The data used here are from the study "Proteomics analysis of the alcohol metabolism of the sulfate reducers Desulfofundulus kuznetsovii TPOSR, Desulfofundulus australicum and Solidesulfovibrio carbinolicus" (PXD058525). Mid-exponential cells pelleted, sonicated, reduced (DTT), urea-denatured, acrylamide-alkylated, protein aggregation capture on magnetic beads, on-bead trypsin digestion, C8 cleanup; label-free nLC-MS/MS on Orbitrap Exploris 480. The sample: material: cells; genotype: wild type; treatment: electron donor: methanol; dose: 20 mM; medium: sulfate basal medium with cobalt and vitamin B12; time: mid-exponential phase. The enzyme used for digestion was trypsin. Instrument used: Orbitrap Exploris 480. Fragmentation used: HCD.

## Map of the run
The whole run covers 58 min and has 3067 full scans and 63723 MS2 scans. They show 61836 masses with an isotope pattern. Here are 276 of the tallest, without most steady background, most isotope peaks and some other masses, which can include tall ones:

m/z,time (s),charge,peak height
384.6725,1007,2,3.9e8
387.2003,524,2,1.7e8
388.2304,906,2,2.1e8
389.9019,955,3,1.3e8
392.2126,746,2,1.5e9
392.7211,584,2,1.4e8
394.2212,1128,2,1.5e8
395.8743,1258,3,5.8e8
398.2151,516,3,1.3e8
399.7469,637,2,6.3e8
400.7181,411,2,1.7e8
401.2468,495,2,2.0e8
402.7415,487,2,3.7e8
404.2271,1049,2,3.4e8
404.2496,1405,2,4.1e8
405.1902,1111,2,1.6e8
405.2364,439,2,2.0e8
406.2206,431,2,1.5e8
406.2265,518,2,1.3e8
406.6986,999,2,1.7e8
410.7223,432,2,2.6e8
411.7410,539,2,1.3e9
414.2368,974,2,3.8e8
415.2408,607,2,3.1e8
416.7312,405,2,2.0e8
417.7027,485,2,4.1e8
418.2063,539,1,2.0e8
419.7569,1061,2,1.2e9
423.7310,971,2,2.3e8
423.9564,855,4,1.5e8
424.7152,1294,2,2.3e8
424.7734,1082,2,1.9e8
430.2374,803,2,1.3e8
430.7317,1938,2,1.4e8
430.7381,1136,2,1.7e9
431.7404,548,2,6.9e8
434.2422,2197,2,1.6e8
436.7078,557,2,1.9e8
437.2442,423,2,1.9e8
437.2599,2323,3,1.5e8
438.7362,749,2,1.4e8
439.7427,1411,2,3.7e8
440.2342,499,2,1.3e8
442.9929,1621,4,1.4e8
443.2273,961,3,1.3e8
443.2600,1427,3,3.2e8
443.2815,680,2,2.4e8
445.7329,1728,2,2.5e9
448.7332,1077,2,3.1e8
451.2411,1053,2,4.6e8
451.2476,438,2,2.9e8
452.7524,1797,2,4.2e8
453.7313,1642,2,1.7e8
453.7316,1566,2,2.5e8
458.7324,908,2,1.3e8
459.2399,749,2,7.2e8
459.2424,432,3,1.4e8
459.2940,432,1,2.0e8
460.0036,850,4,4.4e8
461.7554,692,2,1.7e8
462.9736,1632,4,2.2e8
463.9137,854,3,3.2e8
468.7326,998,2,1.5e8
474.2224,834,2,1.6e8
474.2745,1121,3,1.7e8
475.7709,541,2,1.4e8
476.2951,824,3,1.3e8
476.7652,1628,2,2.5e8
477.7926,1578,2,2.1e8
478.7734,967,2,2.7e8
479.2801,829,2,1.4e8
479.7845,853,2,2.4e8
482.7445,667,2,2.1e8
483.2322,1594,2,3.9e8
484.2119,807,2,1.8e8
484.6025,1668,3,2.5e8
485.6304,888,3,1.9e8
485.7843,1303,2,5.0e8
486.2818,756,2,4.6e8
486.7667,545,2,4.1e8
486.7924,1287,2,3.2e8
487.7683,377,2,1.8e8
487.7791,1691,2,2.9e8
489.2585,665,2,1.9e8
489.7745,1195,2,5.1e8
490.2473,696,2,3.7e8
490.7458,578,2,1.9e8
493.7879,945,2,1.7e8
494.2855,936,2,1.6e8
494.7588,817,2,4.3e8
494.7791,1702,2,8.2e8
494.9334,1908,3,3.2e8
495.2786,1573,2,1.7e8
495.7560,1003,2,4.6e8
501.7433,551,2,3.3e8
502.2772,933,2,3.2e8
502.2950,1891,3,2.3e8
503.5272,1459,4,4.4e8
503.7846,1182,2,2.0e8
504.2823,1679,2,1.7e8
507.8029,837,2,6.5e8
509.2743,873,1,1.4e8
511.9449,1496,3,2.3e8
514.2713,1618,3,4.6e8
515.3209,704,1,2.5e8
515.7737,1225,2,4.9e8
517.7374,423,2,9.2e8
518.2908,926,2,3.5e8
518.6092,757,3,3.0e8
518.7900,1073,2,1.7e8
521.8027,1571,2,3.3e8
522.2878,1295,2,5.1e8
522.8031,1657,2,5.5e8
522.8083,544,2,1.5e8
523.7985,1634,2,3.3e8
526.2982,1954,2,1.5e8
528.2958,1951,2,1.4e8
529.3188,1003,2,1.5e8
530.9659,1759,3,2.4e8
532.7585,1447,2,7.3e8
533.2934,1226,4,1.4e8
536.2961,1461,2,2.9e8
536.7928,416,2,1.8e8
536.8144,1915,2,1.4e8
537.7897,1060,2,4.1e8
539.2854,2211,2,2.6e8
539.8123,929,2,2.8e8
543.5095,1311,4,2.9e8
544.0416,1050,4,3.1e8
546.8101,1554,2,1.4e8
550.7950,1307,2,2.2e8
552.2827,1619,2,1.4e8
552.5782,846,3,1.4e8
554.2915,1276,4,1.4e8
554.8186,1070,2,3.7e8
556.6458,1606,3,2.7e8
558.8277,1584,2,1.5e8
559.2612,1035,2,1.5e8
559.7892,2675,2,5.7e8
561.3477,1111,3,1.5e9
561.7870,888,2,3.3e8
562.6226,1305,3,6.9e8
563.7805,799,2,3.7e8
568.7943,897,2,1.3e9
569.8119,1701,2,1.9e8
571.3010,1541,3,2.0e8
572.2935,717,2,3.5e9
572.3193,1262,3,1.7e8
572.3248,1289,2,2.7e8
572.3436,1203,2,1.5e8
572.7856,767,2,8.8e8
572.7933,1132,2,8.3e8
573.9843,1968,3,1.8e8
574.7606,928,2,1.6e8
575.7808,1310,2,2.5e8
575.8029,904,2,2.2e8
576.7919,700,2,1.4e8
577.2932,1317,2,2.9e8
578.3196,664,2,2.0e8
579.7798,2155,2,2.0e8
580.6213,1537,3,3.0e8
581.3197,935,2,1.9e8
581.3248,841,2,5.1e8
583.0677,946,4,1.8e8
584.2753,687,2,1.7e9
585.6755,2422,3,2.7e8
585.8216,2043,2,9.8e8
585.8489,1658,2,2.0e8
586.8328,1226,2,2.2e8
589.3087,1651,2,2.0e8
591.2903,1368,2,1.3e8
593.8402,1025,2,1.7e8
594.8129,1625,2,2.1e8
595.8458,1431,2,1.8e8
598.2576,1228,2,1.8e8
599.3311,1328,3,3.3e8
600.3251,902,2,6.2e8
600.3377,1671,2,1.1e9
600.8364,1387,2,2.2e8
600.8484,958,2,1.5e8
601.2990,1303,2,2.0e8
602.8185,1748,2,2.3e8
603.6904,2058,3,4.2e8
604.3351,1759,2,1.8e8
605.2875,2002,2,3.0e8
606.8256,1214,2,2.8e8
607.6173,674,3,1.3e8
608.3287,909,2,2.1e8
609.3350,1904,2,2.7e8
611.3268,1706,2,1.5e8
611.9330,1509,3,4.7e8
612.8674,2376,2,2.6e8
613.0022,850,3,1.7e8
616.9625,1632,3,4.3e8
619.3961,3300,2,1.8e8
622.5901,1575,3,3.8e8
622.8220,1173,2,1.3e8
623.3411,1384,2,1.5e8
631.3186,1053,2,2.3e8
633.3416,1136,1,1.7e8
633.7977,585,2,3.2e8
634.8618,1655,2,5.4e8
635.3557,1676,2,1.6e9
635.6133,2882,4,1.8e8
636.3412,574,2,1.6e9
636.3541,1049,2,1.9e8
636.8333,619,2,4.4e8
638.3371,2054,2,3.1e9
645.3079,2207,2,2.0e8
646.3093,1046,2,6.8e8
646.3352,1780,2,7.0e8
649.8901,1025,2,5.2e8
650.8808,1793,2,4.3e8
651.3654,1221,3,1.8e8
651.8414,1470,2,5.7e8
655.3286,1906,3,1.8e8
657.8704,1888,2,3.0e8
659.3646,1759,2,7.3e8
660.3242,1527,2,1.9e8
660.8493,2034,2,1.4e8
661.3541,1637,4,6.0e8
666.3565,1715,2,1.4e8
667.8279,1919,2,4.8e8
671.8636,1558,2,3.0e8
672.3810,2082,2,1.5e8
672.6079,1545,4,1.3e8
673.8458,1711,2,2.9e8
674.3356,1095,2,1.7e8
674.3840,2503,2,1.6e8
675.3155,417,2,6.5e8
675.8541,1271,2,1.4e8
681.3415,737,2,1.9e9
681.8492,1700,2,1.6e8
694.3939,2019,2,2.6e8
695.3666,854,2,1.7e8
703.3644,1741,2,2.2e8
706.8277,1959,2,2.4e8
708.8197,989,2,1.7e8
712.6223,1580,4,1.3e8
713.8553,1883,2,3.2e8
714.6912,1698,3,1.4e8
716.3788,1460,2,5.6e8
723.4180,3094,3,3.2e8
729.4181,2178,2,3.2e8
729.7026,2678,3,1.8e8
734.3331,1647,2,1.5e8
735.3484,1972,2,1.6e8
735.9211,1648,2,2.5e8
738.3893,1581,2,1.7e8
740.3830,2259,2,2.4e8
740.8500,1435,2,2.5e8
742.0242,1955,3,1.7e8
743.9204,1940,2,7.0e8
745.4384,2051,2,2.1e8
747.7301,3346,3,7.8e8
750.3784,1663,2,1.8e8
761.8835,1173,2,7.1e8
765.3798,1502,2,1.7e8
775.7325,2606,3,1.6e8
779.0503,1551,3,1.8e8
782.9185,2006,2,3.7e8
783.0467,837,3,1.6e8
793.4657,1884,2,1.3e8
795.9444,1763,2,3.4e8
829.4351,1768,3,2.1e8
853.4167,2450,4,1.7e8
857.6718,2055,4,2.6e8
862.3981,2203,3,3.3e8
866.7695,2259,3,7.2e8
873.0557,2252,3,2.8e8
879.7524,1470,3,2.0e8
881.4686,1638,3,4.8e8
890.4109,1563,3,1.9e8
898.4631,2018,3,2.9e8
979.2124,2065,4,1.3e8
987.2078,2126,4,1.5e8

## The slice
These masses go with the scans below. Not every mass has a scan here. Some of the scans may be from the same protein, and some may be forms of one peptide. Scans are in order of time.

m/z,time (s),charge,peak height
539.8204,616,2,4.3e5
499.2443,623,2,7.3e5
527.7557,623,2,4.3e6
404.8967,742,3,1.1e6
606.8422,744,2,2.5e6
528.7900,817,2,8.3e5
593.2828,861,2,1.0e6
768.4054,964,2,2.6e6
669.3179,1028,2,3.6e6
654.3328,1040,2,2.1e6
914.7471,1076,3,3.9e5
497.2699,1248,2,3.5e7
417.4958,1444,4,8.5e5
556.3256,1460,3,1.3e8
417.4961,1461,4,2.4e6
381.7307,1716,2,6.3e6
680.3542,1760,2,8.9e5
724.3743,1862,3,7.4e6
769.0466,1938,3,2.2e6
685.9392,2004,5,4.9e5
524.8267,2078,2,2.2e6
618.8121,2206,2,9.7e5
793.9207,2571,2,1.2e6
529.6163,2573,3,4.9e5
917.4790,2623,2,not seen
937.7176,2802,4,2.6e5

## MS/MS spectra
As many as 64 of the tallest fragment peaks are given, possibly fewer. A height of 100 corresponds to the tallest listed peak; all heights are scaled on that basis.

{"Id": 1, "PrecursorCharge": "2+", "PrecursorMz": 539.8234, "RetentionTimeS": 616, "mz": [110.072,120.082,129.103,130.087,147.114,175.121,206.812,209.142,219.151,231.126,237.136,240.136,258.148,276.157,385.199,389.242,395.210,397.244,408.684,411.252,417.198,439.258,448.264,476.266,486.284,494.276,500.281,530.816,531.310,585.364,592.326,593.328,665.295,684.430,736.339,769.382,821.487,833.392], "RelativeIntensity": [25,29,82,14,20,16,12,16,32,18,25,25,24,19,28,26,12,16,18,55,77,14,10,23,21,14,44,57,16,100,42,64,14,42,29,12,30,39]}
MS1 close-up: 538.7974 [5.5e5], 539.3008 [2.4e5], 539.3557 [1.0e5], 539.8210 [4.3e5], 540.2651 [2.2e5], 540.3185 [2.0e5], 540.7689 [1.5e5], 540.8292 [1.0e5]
Best match: EKHVPVIEK
Assignment confidence: 0.90
Matched peaks: 110.072 immonium H | 129.103 y1-H2O+ | 130.087 y1-NH3+ | 147.114 y1+ | 209.142 HV-CO internal | 237.136 HV internal | 240.136 b2-H2O+ | 258.148 b2+ | 276.157 y2+ | 389.242 y3+ | 395.210 b3+ | 411.252 y7++ | 439.258 PVIE internal | 476.266 b4-H2O+ | 494.276 b4+ | 530.816 precursor-H2O++ | 531.310 precursor-NH3++ | 585.364 y5+ | 684.430 y6+ | 821.487 y7+

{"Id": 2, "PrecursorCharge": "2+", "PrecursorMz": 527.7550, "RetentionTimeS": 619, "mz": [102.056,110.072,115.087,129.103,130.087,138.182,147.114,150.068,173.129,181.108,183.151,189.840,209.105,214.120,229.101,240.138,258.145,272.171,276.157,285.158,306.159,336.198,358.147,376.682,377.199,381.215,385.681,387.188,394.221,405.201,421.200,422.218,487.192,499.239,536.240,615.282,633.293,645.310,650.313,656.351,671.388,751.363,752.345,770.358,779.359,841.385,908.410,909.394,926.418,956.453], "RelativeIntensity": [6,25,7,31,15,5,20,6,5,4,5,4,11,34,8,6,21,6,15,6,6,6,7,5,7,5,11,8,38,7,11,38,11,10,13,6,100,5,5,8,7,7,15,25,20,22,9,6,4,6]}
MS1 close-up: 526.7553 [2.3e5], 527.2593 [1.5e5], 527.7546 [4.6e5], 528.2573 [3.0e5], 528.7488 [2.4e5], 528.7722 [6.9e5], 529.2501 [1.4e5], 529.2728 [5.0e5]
Best match: GGVAHPMEEK
Assignment confidence: 0.99
Matched peaks: 102.056 immonium E | 110.072 immonium H | 129.103 y1-H2O+ | 130.087 y1-NH3+ | 147.114 y1+ | 181.108 AH-CO internal | 209.105 AH internal | 214.120 b3+ | 229.101 PM internal | 258.145 y2-H2O+ | 276.157 y2+ | 285.158 b4+ | 306.159 AHP internal | 358.147 PME internal | 385.681 y6++ | 387.188 y3-H2O+ | 394.221 a5+ | 405.201 y3+ | 421.200 y7++ | 422.218 b5+ | 487.192 PMEE internal | 499.239 y9++ | 536.240 y4+ | 615.282 y5-H2O+ | 633.293 y5+ | 650.313 b7+ | 751.363 a8+ | 752.345 y6-H2O+ | 770.358 y6+ | 779.359 b8+ | 841.385 y7+ | 908.410 b9+

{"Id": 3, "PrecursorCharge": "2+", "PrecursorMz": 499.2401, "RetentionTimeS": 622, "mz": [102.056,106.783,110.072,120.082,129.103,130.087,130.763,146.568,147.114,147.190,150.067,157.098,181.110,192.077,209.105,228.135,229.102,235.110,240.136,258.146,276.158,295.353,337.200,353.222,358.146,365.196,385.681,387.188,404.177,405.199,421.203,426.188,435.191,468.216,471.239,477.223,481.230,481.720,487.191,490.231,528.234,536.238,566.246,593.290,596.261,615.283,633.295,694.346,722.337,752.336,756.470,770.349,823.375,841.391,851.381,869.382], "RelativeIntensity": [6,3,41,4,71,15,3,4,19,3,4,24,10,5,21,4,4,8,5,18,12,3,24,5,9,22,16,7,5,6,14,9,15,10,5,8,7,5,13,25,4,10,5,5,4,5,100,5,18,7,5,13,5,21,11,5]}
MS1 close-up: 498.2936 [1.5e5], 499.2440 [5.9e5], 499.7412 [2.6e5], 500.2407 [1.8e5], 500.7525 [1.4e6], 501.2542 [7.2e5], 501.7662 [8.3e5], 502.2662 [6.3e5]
Against scan 2, the neutral mass is about 57.03 Da lighter. The two peak together, so the shorter may have broken off the longer in the ion source. Recurring here: that scan's y2+, y3+, y4+, y5+, y6+, y6++, y7+ and y7++. Moved by the same mass: scan 2's b4+ to 228.135 (b3+ here), b5+ to 365.196 (b4+ here), b7+ to 593.290 (b6+ here), b8+ to 722.337 (b7+ here), b9+ to 851.381 (b8+ here).
Best match: GVAHPMEEK
Assignment confidence: 0.90
Matched peaks: 102.056 immonium E | 110.072 immonium H | 129.103 a2+ | 130.087 y1-NH3+ | 147.114 y1+ | 157.098 b2+ | 181.110 AH-CO internal | 209.105 AH internal | 228.135 b3+ | 229.102 PM internal | 258.146 y2-H2O+ | 276.158 y2+ | 337.200 a4+ | 358.146 PME internal | 365.196 b4+ | 385.681 y6++ | 387.188 y3-H2O+ | 405.199 y3+ | 421.203 y7++ | 426.188 b8++ | 487.191 PMEE internal | 490.231 precursor-H2O++ | 536.238 y4+ | 593.290 b6+ | 615.283 y5-H2O+ | 633.295 y5+ | 722.337 b7+ | 752.336 y6-H2O+ | 770.349 y6+ | 823.375 y7-H2O+ | 841.391 y7+ | 851.381 b8+

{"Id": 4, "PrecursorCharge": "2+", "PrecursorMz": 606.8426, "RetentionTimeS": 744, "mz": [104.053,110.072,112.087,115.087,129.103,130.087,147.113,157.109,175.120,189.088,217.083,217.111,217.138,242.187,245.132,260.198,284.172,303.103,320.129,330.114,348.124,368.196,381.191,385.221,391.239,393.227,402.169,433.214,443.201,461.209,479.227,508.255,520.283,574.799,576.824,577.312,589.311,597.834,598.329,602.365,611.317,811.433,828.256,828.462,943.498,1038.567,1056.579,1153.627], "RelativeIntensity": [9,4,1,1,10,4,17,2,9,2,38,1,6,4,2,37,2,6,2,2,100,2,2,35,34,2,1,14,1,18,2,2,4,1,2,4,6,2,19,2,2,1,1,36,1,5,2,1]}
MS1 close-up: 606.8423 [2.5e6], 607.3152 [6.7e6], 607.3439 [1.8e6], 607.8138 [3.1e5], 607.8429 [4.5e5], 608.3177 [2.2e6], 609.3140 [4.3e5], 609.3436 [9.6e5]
Best match: RLDPEKVAER
Assignment confidence: 0.99
Matched peaks: 112.087 immonium R-NH3 | 157.109 y1-H2O+ | 175.120 y1+ | 368.196 b3-NH3+ | 385.221 b3+ | 597.834 precursor-H2O++ | 598.329 precursor-NH3++ | 602.365 y5+ | 611.317 b5+ | 811.433 y7-NH3+ | 828.462 y7+ | 1038.567 b9+ | 1056.579 y9+

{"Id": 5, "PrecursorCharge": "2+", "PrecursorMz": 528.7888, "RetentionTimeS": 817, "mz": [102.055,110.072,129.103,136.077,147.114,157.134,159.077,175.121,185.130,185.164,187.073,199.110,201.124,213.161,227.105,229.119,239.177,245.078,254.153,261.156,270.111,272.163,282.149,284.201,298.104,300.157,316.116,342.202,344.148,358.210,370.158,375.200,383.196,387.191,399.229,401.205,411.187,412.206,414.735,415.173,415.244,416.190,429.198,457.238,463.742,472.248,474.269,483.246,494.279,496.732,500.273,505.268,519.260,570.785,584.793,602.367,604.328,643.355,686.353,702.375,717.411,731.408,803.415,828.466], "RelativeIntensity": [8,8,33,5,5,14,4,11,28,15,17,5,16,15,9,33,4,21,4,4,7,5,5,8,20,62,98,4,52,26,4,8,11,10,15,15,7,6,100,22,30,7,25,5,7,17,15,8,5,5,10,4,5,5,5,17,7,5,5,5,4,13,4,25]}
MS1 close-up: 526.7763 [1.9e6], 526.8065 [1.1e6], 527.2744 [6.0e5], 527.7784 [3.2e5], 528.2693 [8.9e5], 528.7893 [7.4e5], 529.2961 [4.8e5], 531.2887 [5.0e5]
Against scan 4, this peptide measures about 156.11 Da lighter. Recurring here: scan 4's y1+, y5+ and y7+. Moved by the same mass: that scan's b3+ to 229.119 (b2+ here).
Best match: LDPEKVAER
Assignment confidence: 0.99
Matched peaks: 102.055 immonium E | 175.121 y1+ | 201.124 a2+ | 229.119 b2+ | 282.149 VAE-H2O internal | 300.157 VAE internal | 375.200 y3+ | 414.735 y7++ | 457.238 y4-NH3+ | 472.248 y8++ | 474.269 y4+ | 602.367 y5+ | 731.408 y6+ | 828.466 y7+

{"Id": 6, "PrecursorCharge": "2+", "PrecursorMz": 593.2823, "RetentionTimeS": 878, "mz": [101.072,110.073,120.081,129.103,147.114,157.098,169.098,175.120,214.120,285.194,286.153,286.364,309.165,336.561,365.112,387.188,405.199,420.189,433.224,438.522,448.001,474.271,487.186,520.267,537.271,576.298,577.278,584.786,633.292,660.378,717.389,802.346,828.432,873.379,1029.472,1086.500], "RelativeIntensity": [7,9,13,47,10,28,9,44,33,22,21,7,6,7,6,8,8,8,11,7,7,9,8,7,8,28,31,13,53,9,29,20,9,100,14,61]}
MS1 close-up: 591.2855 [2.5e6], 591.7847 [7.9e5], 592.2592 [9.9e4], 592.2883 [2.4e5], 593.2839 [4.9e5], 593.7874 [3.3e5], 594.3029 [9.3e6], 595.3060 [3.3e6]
Against scan 3, this peptide measures about 188.08 Da heavier. The peaks in common include scan 3's y1+ and y3+. Moved by the same mass: scan 3's y7+ to 1029.472 (y9+ here).
Best match: VGGVAH(ox)PM(ox)EEK
Assignment confidence: 0.65
Competing matches: VGGVAHP(ox)M(ox)EEK (prob. 0.05)
The site of the modification is ambiguous.
Matched peaks for the leading candidate: 110.073 immonium H | 129.103 a2+ | 147.114 y1+ | 157.098 b2+ | 214.120 b3+ | 387.188 y3-H2O+ | 405.199 y3+ | 802.346 y6+ | 873.379 y7+ | 1029.472 y9+ | 1086.500 y10+

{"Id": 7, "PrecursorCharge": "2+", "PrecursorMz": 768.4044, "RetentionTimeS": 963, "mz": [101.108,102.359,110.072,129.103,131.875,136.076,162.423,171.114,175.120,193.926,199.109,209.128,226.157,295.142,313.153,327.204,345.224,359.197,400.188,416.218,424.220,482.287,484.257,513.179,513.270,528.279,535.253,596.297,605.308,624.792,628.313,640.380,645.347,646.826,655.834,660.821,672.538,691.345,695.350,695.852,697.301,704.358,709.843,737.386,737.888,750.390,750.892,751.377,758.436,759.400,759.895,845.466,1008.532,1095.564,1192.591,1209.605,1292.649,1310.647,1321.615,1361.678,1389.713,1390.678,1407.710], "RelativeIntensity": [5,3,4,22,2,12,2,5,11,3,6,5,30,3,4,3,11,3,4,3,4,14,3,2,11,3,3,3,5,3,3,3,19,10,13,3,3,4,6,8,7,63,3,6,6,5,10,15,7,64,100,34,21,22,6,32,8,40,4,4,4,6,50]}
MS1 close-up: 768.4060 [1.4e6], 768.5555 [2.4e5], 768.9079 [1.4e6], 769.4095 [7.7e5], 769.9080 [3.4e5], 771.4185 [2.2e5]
Best match: KPTNSYSIYHGIR
Assignment confidence: 0.99
Matched peaks: 101.108 a1+ | 110.072 immonium H | 136.076 immonium Y | 171.114 GI internal | 175.120 y1+ | 199.109 PT internal | 209.128 b2-NH3+ | 226.157 b2+ | 295.142 PTN-H2O internal | 313.153 PTN internal | 327.204 b3+ | 345.224 y3+ | 400.188 PTNS internal | 424.220 b4-NH3+ | 482.287 y4+ | 528.279 b5+ | 596.297 b10++ | 605.308 y10++ | 645.347 y5+ | 646.826 y11-H2O++ | 655.834 y11++ | 691.345 b6+ | 695.350 y12-H2O++ | 695.852 y12-NH3++ | 704.358 y12++ | 758.436 y6+ | 759.400 precursor-H2O++ | 759.895 precursor-NH3++ | 845.466 y7+ | 1008.532 y8+ | 1095.564 y9+ | 1192.591 y10-NH3+ | 1209.605 y10+ | 1292.649 y11-H2O+ | 1310.647 y11+ | 1361.678 b12+ | 1389.713 y12-H2O+ | 1390.678 y12-NH3+ | 1407.710 y12+

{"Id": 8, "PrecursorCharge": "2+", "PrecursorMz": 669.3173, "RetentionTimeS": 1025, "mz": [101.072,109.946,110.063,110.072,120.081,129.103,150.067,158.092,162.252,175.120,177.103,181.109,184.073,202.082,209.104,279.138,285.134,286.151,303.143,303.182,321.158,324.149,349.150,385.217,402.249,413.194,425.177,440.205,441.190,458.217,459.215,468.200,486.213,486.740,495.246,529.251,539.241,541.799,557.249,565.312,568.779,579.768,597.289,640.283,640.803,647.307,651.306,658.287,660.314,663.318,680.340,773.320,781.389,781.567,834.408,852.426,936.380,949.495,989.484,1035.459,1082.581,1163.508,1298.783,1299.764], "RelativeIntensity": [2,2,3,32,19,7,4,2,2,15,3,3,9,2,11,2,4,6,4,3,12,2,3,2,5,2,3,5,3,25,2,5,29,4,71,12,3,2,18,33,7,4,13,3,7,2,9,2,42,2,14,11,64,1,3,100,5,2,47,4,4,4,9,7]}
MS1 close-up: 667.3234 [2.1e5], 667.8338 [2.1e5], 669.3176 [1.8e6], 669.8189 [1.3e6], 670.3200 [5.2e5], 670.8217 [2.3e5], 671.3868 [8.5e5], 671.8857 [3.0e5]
Best match: GSGFHATDYVQR
Assignment confidence: 0.99
Matched peaks: 101.072 immonium Q | 110.072 immonium H | 120.081 immonium F | 158.092 y1-NH3+ | 175.120 y1+ | 181.109 HA-CO internal | 184.073 b3-H2O+ | 202.082 b3+ | 209.104 HA internal | 285.134 FH internal | 286.151 y2-NH3+ | 303.182 y2+ | 321.158 a4+ | 349.150 b4+ | 385.217 y3-NH3+ | 402.249 y3+ | 413.194 GFHA internal | 425.177 HATD internal | 458.217 a5+ | 468.200 b5-H2O+ | 486.213 b5+ | 486.740 y8-NH3++ | 495.246 y8++ | 529.251 a6+ | 539.241 b6-H2O+ | 557.249 b6+ | 565.312 y4+ | 568.779 y9++ | 597.289 y10++ | 640.283 b7-H2O+ | 640.803 y11++ | 658.287 b7+ | 660.314 precursor-H2O++ | 663.318 y5-NH3+ | 680.340 y5+ | 773.320 b8+ | 781.389 y6+ | 834.408 y7-H2O+ | 852.426 y7+ | 936.380 b9+ | 989.484 y8+ | 1035.459 b10+ | 1163.508 b11+

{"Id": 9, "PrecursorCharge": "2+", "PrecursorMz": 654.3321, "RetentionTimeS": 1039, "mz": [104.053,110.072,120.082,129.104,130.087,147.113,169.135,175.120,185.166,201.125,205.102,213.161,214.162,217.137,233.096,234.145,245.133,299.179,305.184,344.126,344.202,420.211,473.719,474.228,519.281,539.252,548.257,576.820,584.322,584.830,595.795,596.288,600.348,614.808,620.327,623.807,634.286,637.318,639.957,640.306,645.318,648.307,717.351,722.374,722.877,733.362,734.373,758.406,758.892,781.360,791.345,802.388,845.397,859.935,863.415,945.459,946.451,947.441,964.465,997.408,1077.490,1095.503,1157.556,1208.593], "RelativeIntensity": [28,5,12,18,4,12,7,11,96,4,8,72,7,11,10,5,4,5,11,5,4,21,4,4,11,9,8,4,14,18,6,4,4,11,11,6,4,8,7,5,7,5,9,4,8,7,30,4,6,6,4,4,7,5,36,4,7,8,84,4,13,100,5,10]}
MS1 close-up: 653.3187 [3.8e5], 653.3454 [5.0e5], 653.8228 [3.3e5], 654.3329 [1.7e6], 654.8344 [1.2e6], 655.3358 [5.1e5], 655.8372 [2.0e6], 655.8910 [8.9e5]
Best match: VLMTENTVDASK
Assignment confidence: 0.99
Matched peaks: 104.053 immonium M | 129.104 y1-H2O+ | 130.087 y1-NH3+ | 147.113 y1+ | 185.166 a2+ | 201.125 TV internal | 205.102 MT-CO internal | 213.161 b2+ | 214.162 b2+ 13C | 217.137 LM-CO internal | 233.096 MT internal | 234.145 y2+ | 245.133 LM internal | 305.184 y3+ | 344.202 b3+ | 420.211 y4+ | 474.228 y9-NH3++ | 519.281 y5+ | 539.252 y10-H2O++ | 548.257 y10++ | 595.795 y11-H2O++ | 596.288 y11-NH3++ | 620.327 y6+ | 717.351 y7-NH3+ | 734.373 y7+ | 845.397 y8-H2O+ | 863.415 y8+ | 946.451 y9-H2O+ | 947.441 y9-NH3+ | 964.465 y9+ | 1077.490 y10-H2O+ | 1095.503 y10+ | 1208.593 y11+

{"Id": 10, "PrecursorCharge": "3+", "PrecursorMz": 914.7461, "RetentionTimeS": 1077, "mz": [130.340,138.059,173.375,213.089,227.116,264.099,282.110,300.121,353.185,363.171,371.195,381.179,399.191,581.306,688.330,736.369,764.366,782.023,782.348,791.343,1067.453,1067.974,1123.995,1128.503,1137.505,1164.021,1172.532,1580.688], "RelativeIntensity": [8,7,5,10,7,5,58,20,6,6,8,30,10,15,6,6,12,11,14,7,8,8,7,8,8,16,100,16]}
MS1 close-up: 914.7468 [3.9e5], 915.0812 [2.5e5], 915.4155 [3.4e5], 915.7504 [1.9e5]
Best match: DPSVPLSAEEHPEDDDQAQTPKEHA
Assignment confidence: 0.90
Matched peaks: 213.089 b2+ | 227.116 y2+ | 282.110 b3-H2O+ | 300.121 b3+ | 371.195 a4+ | 381.179 b4-H2O+ | 399.191 b4+ | 581.306 y5+ | 782.348 y14-NH3++ | 1067.453 y19++ | 1123.995 y20++ | 1164.021 y21-NH3++ | 1172.532 y21++ | 1580.688 y14+

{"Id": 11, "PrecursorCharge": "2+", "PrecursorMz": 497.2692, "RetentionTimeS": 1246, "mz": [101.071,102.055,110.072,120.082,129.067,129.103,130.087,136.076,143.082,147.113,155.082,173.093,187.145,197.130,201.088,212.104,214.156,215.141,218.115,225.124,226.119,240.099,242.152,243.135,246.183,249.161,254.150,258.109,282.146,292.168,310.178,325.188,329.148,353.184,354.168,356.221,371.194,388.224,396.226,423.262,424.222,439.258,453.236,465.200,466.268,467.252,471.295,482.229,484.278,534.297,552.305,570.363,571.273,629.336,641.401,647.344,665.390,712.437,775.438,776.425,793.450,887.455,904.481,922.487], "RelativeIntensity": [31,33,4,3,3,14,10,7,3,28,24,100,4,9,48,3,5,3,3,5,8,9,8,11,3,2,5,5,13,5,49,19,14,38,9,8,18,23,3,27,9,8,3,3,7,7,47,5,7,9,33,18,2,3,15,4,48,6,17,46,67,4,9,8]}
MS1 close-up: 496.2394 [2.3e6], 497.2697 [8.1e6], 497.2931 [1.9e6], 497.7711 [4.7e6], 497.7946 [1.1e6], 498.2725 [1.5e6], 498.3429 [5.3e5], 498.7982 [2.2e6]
Best match: AEQLEIYK
Assignment confidence: 0.99
Matched peaks: 101.071 immonium Q | 102.055 immonium E | 129.103 y1-H2O+ | 130.087 y1-NH3+ | 136.076 immonium Y | 147.113 y1+ | 173.093 a2+ | 201.088 b2+ | 214.156 QL-CO internal | 215.141 LE-CO internal | 225.124 LE-H2O internal | 240.099 EQ-H2O internal | 242.152 QL internal | 243.135 LE internal | 258.109 EQ internal | 292.168 y2-H2O+ | 310.178 y2+ | 329.148 b3+ | 353.184 EQL-H2O internal | 356.221 LEI internal | 371.194 EQL internal | 388.224 y6-H2O++ | 423.262 y3+ | 424.222 b4-H2O+ | 453.236 y7-NH3++ | 484.278 QLEI internal | 534.297 y4-H2O+ | 552.305 y4+ | 571.273 b5+ | 665.390 y5+ | 775.438 y6-H2O+ | 776.425 y6-NH3+ | 793.450 y6+ | 904.481 y7-H2O+ | 922.487 y7+

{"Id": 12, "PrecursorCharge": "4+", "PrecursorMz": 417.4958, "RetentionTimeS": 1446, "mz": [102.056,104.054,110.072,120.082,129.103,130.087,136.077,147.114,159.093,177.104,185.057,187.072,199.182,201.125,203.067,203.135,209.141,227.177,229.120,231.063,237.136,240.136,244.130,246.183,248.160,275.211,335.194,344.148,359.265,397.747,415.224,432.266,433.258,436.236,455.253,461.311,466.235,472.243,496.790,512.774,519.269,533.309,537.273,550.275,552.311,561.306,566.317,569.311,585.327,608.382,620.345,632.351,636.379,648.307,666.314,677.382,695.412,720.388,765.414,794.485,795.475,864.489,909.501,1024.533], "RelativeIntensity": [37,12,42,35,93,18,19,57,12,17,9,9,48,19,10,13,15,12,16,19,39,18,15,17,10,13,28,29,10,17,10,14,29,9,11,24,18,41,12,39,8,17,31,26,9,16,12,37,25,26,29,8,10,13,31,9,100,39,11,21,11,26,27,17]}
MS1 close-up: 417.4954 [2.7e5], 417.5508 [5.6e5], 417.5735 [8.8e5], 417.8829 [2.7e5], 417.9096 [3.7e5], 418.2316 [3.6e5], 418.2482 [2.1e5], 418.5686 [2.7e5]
Best match: HVPVIEKVEGGYLVK
Assignment confidence: 0.99
Matched peaks: 102.056 immonium E | 110.072 immonium H | 129.103 y1-H2O+ | 130.087 y1-NH3+ | 136.077 immonium Y | 147.114 y1+ | 209.141 a2+ | 237.136 b2+ | 246.183 y2+ | 359.265 y3+ | 433.258 b4+ | 496.790 y9++ | 552.311 y10-H2O++ | 561.306 y10++ | 636.379 y6+ | 765.414 y7+ | 864.489 y8+
Further peaks fit a co-eluting peptide: KDDILEAMSTK, charge 3, m/z 417.55; its peaks: 244.130 b2+ | 248.160 y2+ | 335.194 y3+ | 466.235 y4+ | 472.243 b4+ | 537.273 y5+ | 585.327 b5+ | 666.314 y6+

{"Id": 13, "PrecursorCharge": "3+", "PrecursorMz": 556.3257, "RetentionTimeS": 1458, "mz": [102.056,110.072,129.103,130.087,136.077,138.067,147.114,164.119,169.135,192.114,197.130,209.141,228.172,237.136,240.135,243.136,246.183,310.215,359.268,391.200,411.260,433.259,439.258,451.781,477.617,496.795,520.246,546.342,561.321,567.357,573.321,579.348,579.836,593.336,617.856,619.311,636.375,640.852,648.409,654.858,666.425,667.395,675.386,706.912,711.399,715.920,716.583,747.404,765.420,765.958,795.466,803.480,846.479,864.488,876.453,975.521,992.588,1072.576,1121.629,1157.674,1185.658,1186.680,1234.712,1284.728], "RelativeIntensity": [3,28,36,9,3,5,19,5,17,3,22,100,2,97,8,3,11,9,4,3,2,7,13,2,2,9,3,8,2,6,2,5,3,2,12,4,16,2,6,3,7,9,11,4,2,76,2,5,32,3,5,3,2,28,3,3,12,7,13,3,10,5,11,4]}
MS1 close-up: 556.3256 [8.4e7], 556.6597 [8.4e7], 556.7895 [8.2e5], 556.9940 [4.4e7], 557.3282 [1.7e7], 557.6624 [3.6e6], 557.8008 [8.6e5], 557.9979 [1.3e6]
Same neutral mass as scan 12, at another charge and at about the same time. The peaks in common include scan 12's b4+, y1+, y2+, y3+, y6+, y7+, y8+ and y9++.
Best match: HVPVIEKVEGGYLVK
Assignment confidence: 0.99
Matched peaks: 102.056 immonium E | 110.072 immonium H | 129.103 y1-H2O+ | 130.087 y1-NH3+ | 136.077 immonium Y | 147.114 y1+ | 169.135 VP-CO internal | 197.130 VP internal | 209.141 a2+ | 228.172 y2-H2O+ | 237.136 b2+ | 243.136 IE internal | 246.183 y2+ | 310.215 PVI internal | 359.268 y3+ | 391.200 GGYL internal | 433.259 b4+ | 439.258 PVIE internal | 451.781 b8++ | 477.617 y13+++ | 496.795 y9++ | 546.342 b5+ | 561.321 y10++ | 567.357 PVIEK internal | 573.321 b11++ | 579.348 y5+ | 617.856 y11++ | 636.375 y6+ | 654.858 b12++ | 666.425 PVIEKV internal | 667.395 y12++ | 675.386 b6+ | 706.912 y13-H2O++ | 711.399 b13++ | 715.920 y13++ | 747.404 y7-H2O+ | 765.420 y7+ | 803.480 b7+ | 846.479 y8-H2O+ | 864.488 y8+ | 992.588 y9+ | 1121.629 y10+ | 1234.712 y11+

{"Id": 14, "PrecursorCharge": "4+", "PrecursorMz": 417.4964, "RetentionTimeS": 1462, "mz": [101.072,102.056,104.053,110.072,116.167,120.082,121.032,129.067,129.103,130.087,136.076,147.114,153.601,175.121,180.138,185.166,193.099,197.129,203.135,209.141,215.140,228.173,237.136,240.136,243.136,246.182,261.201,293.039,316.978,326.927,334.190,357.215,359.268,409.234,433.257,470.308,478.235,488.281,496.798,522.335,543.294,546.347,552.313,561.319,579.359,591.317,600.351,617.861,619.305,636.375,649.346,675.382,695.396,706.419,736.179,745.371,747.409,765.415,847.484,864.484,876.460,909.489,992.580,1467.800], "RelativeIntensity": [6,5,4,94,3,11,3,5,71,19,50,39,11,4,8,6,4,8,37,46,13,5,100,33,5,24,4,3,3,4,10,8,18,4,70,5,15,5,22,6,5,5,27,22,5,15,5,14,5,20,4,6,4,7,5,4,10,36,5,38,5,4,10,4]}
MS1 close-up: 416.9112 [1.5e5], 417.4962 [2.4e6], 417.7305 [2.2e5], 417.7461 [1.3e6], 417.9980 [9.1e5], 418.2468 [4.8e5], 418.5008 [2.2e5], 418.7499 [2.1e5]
The same neutral mass as scan 13, in a different charge state and at about the same time. The peaks in common include that scan's y5+, y6+, y7+, y8+, y9+, y9++, y10++ and y11++.
Best match: HVPVIEKVEGGYLVK
Assignment confidence: 0.99
Matched peaks: 102.056 immonium E | 110.072 immonium H | 129.103 y1-H2O+ | 130.087 y1-NH3+ | 136.076 immonium Y | 147.114 y1+ | 180.138 y3++ | 197.129 VP internal | 209.141 a2+ | 215.140 IE-CO internal | 228.173 y2-H2O+ | 237.136 b2+ | 243.136 IE internal | 246.182 y2+ | 334.190 b3+ | 357.215 EKV internal | 359.268 y3+ | 433.257 b4+ | 488.281 y9-NH3++ | 496.798 y9++ | 522.335 y4+ | 546.347 b5+ | 552.313 y10-H2O++ | 561.319 y10++ | 579.359 y5+ | 617.861 y11++ | 636.375 y6+ | 675.382 b6+ | 747.409 y7-H2O+ | 765.415 y7+ | 864.484 y8+ | 992.580 y9+

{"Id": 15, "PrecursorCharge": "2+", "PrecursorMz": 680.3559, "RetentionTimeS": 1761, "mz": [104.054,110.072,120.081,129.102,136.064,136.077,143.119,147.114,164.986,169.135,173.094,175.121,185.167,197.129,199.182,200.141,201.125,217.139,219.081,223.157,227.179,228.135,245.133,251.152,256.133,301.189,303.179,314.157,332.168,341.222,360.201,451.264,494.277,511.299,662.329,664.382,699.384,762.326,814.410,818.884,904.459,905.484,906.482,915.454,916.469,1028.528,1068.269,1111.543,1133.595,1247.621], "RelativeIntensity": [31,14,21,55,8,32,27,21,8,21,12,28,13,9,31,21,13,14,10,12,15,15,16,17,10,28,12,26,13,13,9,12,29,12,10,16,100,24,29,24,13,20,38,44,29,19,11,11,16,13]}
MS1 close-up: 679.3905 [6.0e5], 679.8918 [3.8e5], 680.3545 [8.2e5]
Best match: ISMLTDPALDAGR
Assignment confidence: 0.99
Matched peaks: 104.054 immonium M | 175.121 y1+ | 201.125 b2+ | 303.179 y3+ | 314.157 b3-H2O+ | 332.168 b3+ | 699.384 y7+ | 814.410 y8+ | 915.454 y9+

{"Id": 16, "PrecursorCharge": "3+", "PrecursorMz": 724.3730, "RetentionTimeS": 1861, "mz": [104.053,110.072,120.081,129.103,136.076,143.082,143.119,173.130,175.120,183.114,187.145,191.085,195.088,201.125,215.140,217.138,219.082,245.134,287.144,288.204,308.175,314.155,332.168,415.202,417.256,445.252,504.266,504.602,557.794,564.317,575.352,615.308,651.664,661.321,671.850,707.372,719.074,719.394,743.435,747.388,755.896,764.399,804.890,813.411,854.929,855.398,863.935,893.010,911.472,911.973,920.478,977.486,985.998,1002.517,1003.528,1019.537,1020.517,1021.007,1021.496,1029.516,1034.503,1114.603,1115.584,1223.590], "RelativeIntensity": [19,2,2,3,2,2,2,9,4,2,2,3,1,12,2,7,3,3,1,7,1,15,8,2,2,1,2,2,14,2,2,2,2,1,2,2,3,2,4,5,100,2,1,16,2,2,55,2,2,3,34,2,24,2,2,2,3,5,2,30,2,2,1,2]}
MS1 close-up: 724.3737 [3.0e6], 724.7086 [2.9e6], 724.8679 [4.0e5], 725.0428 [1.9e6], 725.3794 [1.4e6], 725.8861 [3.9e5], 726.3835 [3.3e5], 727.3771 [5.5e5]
Against scan 15, this peptide measures about 811.40 Da heavier. Shared peaks include that scan's b2+, b3+ and y1+.
Best match: ISMLTDPALDAGRHEFELR
Assignment confidence: 0.99
Matched peaks: 104.053 immonium M | 110.072 immonium H | 120.081 immonium F | 173.130 a2+ | 175.120 y1+ | 183.114 b2-H2O+ | 187.145 LT-CO internal | 191.085 SM-CO internal | 201.125 b2+ | 215.140 LT internal | 217.138 ML-CO internal | 219.082 SM internal | 245.134 ML internal | 288.204 y2+ | 314.155 b3-H2O+ | 332.168 b3+ | 417.256 a4+ | 445.252 b4+ | 557.794 y9++ | 564.317 y4+ | 615.308 y10++ | 661.321 b6+ | 671.850 y11++ | 707.372 y12++ | 747.388 y13-NH3++ | 755.896 y13++ | 804.890 y14-NH3++ | 813.411 y14++ | 854.929 y15-H2O++ | 863.935 y15++ | 911.472 y16-H2O++ | 911.973 y16-H2O++ 13C | 920.478 y16++ | 977.486 y17-NH3++ | 985.998 y17++ | 1020.517 y18-H2O++ | 1021.007 y18-NH3++ | 1029.516 y18++

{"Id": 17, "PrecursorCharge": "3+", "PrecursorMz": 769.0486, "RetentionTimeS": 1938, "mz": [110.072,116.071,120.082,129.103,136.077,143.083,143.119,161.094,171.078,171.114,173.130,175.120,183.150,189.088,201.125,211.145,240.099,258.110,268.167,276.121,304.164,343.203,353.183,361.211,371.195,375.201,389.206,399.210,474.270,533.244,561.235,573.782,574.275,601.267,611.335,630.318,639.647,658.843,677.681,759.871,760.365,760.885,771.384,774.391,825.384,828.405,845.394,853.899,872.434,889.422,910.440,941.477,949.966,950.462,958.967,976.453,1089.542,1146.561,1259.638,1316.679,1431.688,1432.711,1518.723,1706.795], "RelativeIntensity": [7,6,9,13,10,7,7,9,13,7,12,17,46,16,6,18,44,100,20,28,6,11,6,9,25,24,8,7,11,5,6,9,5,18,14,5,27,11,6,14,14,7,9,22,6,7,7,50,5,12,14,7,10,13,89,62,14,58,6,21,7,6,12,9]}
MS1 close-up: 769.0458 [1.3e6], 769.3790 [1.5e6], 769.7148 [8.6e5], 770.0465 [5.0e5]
Best match: STSLPIGMSDGLGISDYHVAER
Assignment confidence: 0.99
Matched peaks: 110.072 immonium H | 136.077 immonium Y | 143.119 IG-CO internal | 161.094 a2+ | 171.078 b2-H2O+ | 171.114 IG internal | 173.130 SL-CO internal | 175.120 y1+ | 183.150 LP-CO internal | 189.088 b2+ | 201.125 SL internal | 211.145 LP internal | 258.110 b3-H2O+ | 268.167 PIG internal | 276.121 b3+ | 304.164 y2+ | 361.211 a4+ | 371.195 b4-H2O+ | 375.201 y3+ | 389.206 b4+ | 399.210 PIGM internal | 474.270 y4+ | 573.782 y10++ | 601.267 PIGMSD internal | 611.335 y5+ | 630.318 y11++ | 658.843 y12++ | 759.871 y14++ | 774.391 y6+ | 825.384 y15++ | 845.394 y16-NH3++ | 853.899 y16++ | 889.422 y7+ | 910.440 y17++ | 949.966 y18-H2O++ | 950.462 y18-NH3++ | 958.967 y18++ | 976.453 y8+ | 1089.542 y9+ | 1146.561 y10+ | 1259.638 y11+ | 1316.679 y12+ | 1431.688 y13+ | 1518.723 y14+ | 1706.795 y16+

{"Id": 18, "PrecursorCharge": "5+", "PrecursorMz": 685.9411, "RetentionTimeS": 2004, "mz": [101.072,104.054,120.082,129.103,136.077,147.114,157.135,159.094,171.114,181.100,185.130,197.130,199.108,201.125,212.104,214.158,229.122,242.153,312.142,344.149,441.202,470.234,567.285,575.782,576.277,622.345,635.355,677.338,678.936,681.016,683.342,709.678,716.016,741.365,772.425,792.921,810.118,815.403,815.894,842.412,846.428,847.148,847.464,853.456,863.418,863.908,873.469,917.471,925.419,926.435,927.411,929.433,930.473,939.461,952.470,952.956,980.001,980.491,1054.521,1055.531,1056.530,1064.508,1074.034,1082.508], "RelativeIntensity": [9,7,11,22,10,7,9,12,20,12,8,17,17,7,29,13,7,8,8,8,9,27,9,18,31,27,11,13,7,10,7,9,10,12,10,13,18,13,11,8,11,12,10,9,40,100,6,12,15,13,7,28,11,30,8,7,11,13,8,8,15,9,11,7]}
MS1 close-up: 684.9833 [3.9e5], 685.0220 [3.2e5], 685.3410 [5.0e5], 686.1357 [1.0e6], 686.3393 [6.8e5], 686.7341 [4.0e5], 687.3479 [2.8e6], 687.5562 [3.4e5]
Best match: no confident match

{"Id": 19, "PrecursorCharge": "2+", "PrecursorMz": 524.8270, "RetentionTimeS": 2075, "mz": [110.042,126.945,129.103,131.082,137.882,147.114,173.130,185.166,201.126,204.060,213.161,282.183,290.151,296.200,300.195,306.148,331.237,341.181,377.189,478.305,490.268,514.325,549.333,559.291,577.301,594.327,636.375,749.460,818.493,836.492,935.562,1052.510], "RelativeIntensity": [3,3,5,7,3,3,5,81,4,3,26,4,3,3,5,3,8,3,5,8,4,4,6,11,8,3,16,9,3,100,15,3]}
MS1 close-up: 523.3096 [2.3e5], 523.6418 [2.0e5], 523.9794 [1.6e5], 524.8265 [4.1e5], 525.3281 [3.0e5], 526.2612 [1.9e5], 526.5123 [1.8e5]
Best match: IVSLSAFALK
Assignment confidence: 0.99
Matched peaks: 129.103 y1-H2O+ | 147.114 y1+ | 173.130 SL-CO internal | 185.166 a2+ | 201.126 SL internal | 213.161 b2+ | 282.183 b3-H2O+ | 290.151 AFA internal | 300.195 b3+ | 306.148 SAF internal | 331.237 y3+ | 478.305 y4+ | 636.375 y6+ | 749.460 y7+ | 836.492 y8+ | 935.562 y9+

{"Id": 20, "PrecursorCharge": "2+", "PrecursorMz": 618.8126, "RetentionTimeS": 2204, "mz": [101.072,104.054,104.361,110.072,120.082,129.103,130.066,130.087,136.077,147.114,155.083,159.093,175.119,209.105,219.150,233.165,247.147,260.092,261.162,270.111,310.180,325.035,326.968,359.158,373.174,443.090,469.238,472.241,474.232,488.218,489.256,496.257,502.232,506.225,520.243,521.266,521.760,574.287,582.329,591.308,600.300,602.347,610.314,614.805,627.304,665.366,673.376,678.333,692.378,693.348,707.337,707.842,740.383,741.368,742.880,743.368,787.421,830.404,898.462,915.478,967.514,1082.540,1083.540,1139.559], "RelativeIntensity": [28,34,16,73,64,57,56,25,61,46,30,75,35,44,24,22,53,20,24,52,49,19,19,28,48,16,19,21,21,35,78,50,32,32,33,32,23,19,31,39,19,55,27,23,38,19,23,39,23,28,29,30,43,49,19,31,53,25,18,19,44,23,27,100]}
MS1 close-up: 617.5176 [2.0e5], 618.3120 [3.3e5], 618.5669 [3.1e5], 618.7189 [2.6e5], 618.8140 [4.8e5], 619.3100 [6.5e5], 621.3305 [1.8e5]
Best match: PGDGGLLMWYK
Assignment confidence: 0.99
Matched peaks: 104.054 immonium M | 129.103 y1-H2O+ | 130.087 y1-NH3+ | 136.077 immonium Y | 147.114 y1+ | 155.083 b2+ | 159.093 immonium W | 270.111 b3+ | 310.180 y2+ | 496.257 y3+ | 582.329 a7+ | 610.314 b7+ | 627.304 y4+ | 740.383 y5+ | 741.368 b8+ | 967.514 y8+ | 1082.540 y9+ | 1083.540 y9+ 13C | 1139.559 y10+

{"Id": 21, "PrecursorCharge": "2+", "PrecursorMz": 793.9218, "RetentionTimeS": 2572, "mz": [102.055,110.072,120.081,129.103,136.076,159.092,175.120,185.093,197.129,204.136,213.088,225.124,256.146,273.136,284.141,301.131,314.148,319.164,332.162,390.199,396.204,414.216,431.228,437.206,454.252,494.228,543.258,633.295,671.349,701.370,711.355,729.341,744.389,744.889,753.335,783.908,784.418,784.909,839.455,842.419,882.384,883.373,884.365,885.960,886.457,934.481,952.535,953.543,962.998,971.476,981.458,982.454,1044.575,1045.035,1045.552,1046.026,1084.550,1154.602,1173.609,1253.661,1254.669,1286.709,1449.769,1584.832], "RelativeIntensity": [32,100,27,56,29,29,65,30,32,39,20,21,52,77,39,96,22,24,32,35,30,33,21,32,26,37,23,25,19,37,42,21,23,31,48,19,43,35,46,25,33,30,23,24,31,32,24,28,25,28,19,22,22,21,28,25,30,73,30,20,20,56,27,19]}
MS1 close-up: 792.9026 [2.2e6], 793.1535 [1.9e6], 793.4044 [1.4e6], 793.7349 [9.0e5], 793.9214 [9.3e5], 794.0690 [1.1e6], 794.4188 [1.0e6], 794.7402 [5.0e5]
Best match: HYIEWIELIADGK
Assignment confidence: 0.99
Matched peaks: 102.055 immonium E | 110.072 immonium H | 129.103 y1-H2O+ | 136.076 immonium Y | 159.092 immonium W | 204.136 y2+ | 273.136 a2+ | 301.131 b2+ | 319.164 y3+ | 390.199 y4+ | 396.204 b3-H2O+ | 414.216 b3+ | 543.258 b4+ | 729.341 b5+ | 784.909 precursor-H2O++ | 842.419 b6+ | 971.476 b7+ | 1044.575 y9+ | 1084.550 b8+ | 1173.609 y10+ | 1286.709 y11+ | 1449.769 y12+

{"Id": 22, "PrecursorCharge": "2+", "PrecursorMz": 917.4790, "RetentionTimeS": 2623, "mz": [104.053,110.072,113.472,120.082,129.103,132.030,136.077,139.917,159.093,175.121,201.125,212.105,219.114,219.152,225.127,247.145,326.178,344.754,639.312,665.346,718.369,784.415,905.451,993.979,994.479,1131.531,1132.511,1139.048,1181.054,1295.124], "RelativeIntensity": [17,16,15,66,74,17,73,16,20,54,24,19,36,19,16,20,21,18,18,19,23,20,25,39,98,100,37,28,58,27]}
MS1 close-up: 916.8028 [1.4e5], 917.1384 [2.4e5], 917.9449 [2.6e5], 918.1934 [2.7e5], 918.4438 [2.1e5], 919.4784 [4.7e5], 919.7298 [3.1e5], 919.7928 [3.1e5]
Best match: no reliable match

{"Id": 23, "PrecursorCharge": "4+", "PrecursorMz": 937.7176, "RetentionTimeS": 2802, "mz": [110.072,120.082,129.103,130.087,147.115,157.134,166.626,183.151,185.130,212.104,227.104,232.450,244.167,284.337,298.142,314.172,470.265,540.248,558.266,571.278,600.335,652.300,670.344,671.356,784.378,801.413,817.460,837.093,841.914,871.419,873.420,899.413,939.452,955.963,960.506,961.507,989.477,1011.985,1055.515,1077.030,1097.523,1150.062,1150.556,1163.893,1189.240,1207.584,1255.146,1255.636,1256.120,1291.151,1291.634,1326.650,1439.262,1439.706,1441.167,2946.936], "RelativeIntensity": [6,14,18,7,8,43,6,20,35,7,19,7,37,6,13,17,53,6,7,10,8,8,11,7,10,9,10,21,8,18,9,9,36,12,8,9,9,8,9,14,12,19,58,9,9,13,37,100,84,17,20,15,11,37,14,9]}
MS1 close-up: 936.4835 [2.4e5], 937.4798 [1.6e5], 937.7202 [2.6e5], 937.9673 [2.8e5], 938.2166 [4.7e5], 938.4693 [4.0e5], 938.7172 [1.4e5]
Best match: no peptide assigned

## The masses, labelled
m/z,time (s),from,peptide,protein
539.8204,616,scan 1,EKHVPVIEK,Desulfoferrodoxin (A0A4P6HKW4)
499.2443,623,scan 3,GVAHPMEEK,Desulfoferrodoxin (A0A4P6HKW4)
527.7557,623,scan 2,GGVAHPMEEK,Desulfoferrodoxin (A0A4P6HKW4)
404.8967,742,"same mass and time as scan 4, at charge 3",RLDPEKVAER,glutamate synthase (NADPH) (A0A4P6HRP5)
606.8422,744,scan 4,RLDPEKVAER,glutamate synthase (NADPH) (A0A4P6HRP5)
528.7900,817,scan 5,LDPEKVAER,glutamate synthase (NADPH) (A0A4P6HRP5)
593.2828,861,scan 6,VGGVAH(ox)PM(ox)EEK (uncertain),"Desulfoferrodoxin (A0A4P6HKW4), if the peptide is right"
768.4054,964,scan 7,KPTNSYSIYHGIR,glutamate synthase (NADPH) (A0A4P6HRP5)
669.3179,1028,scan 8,GSGFHATDYVQR,Transcriptional regulator (A0A4P6HQH7)
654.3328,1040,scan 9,VLMTENTVDASK,Desulfoferrodoxin (A0A4P6HKW4)
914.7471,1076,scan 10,DPSVPLSAEEHPEDDDQAQTPKEHA,Transcriptional regulator (A0A4P6HQH7)
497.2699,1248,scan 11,AEQLEIYK,Desulfoferrodoxin (A0A4P6HKW4)
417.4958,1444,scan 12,HVPVIEKVEGGYLVK,Desulfoferrodoxin (A0A4P6HKW4)
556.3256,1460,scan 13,HVPVIEKVEGGYLVK,Desulfoferrodoxin (A0A4P6HKW4)
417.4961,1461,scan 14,HVPVIEKVEGGYLVK,Desulfoferrodoxin (A0A4P6HKW4)
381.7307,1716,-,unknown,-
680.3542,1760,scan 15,ISMLTDPALDAGR,glutamate synthase (NADPH) (A0A4P6HRP5)
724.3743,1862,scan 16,ISMLTDPALDAGRHEFELR,glutamate synthase (NADPH) (A0A4P6HRP5)
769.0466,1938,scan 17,STSLPIGMSDGLGISDYHVAER,glutamate synthase (NADPH) (A0A4P6HRP5)
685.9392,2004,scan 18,unknown,-
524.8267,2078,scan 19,IVSLSAFALK,Transcriptional regulator (A0A4P6HQH7)
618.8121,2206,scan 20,PGDGGLLMWYK,glutamate synthase (NADPH) (A0A4P6HRP5)
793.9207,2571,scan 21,HYIEWIELIADGK,Desulfoferrodoxin (A0A4P6HKW4)
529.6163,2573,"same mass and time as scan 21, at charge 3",HYIEWIELIADGK,Desulfoferrodoxin (A0A4P6HKW4)
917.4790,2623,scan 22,unknown,-
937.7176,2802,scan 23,unknown,-

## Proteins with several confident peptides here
- Scans 1, 2, 3, 9, 11, 12, 13, 14 and 21: 7 peptides of Desulfoferrodoxin (C3Y92_07990, A0A4P6HKW4, Solidesulfovibrio carbinolicus). These scans cover residues 2-9, 35-63 and 65-87 of its 125 residues. Scan 6 may belong here too.
- Scans 4, 5, 7, 15, 16, 17 and 20: 7 peptides of glutamate synthase (NADPH) (C3Y92_19825, A0A4P6HRP5, Solidesulfovibrio carbinolicus). These scans cover residues 62-74, 141-159, 283-293, 485-494 and 516-537 of its 544 residues.
- Scans 8, 10 and 19: 3 peptides of Transcriptional regulator (C3Y92_19935, A0A4P6HQH7, Solidesulfovibrio carbinolicus). These scans cover residues 39-60 and 86-110 of its 110 residues.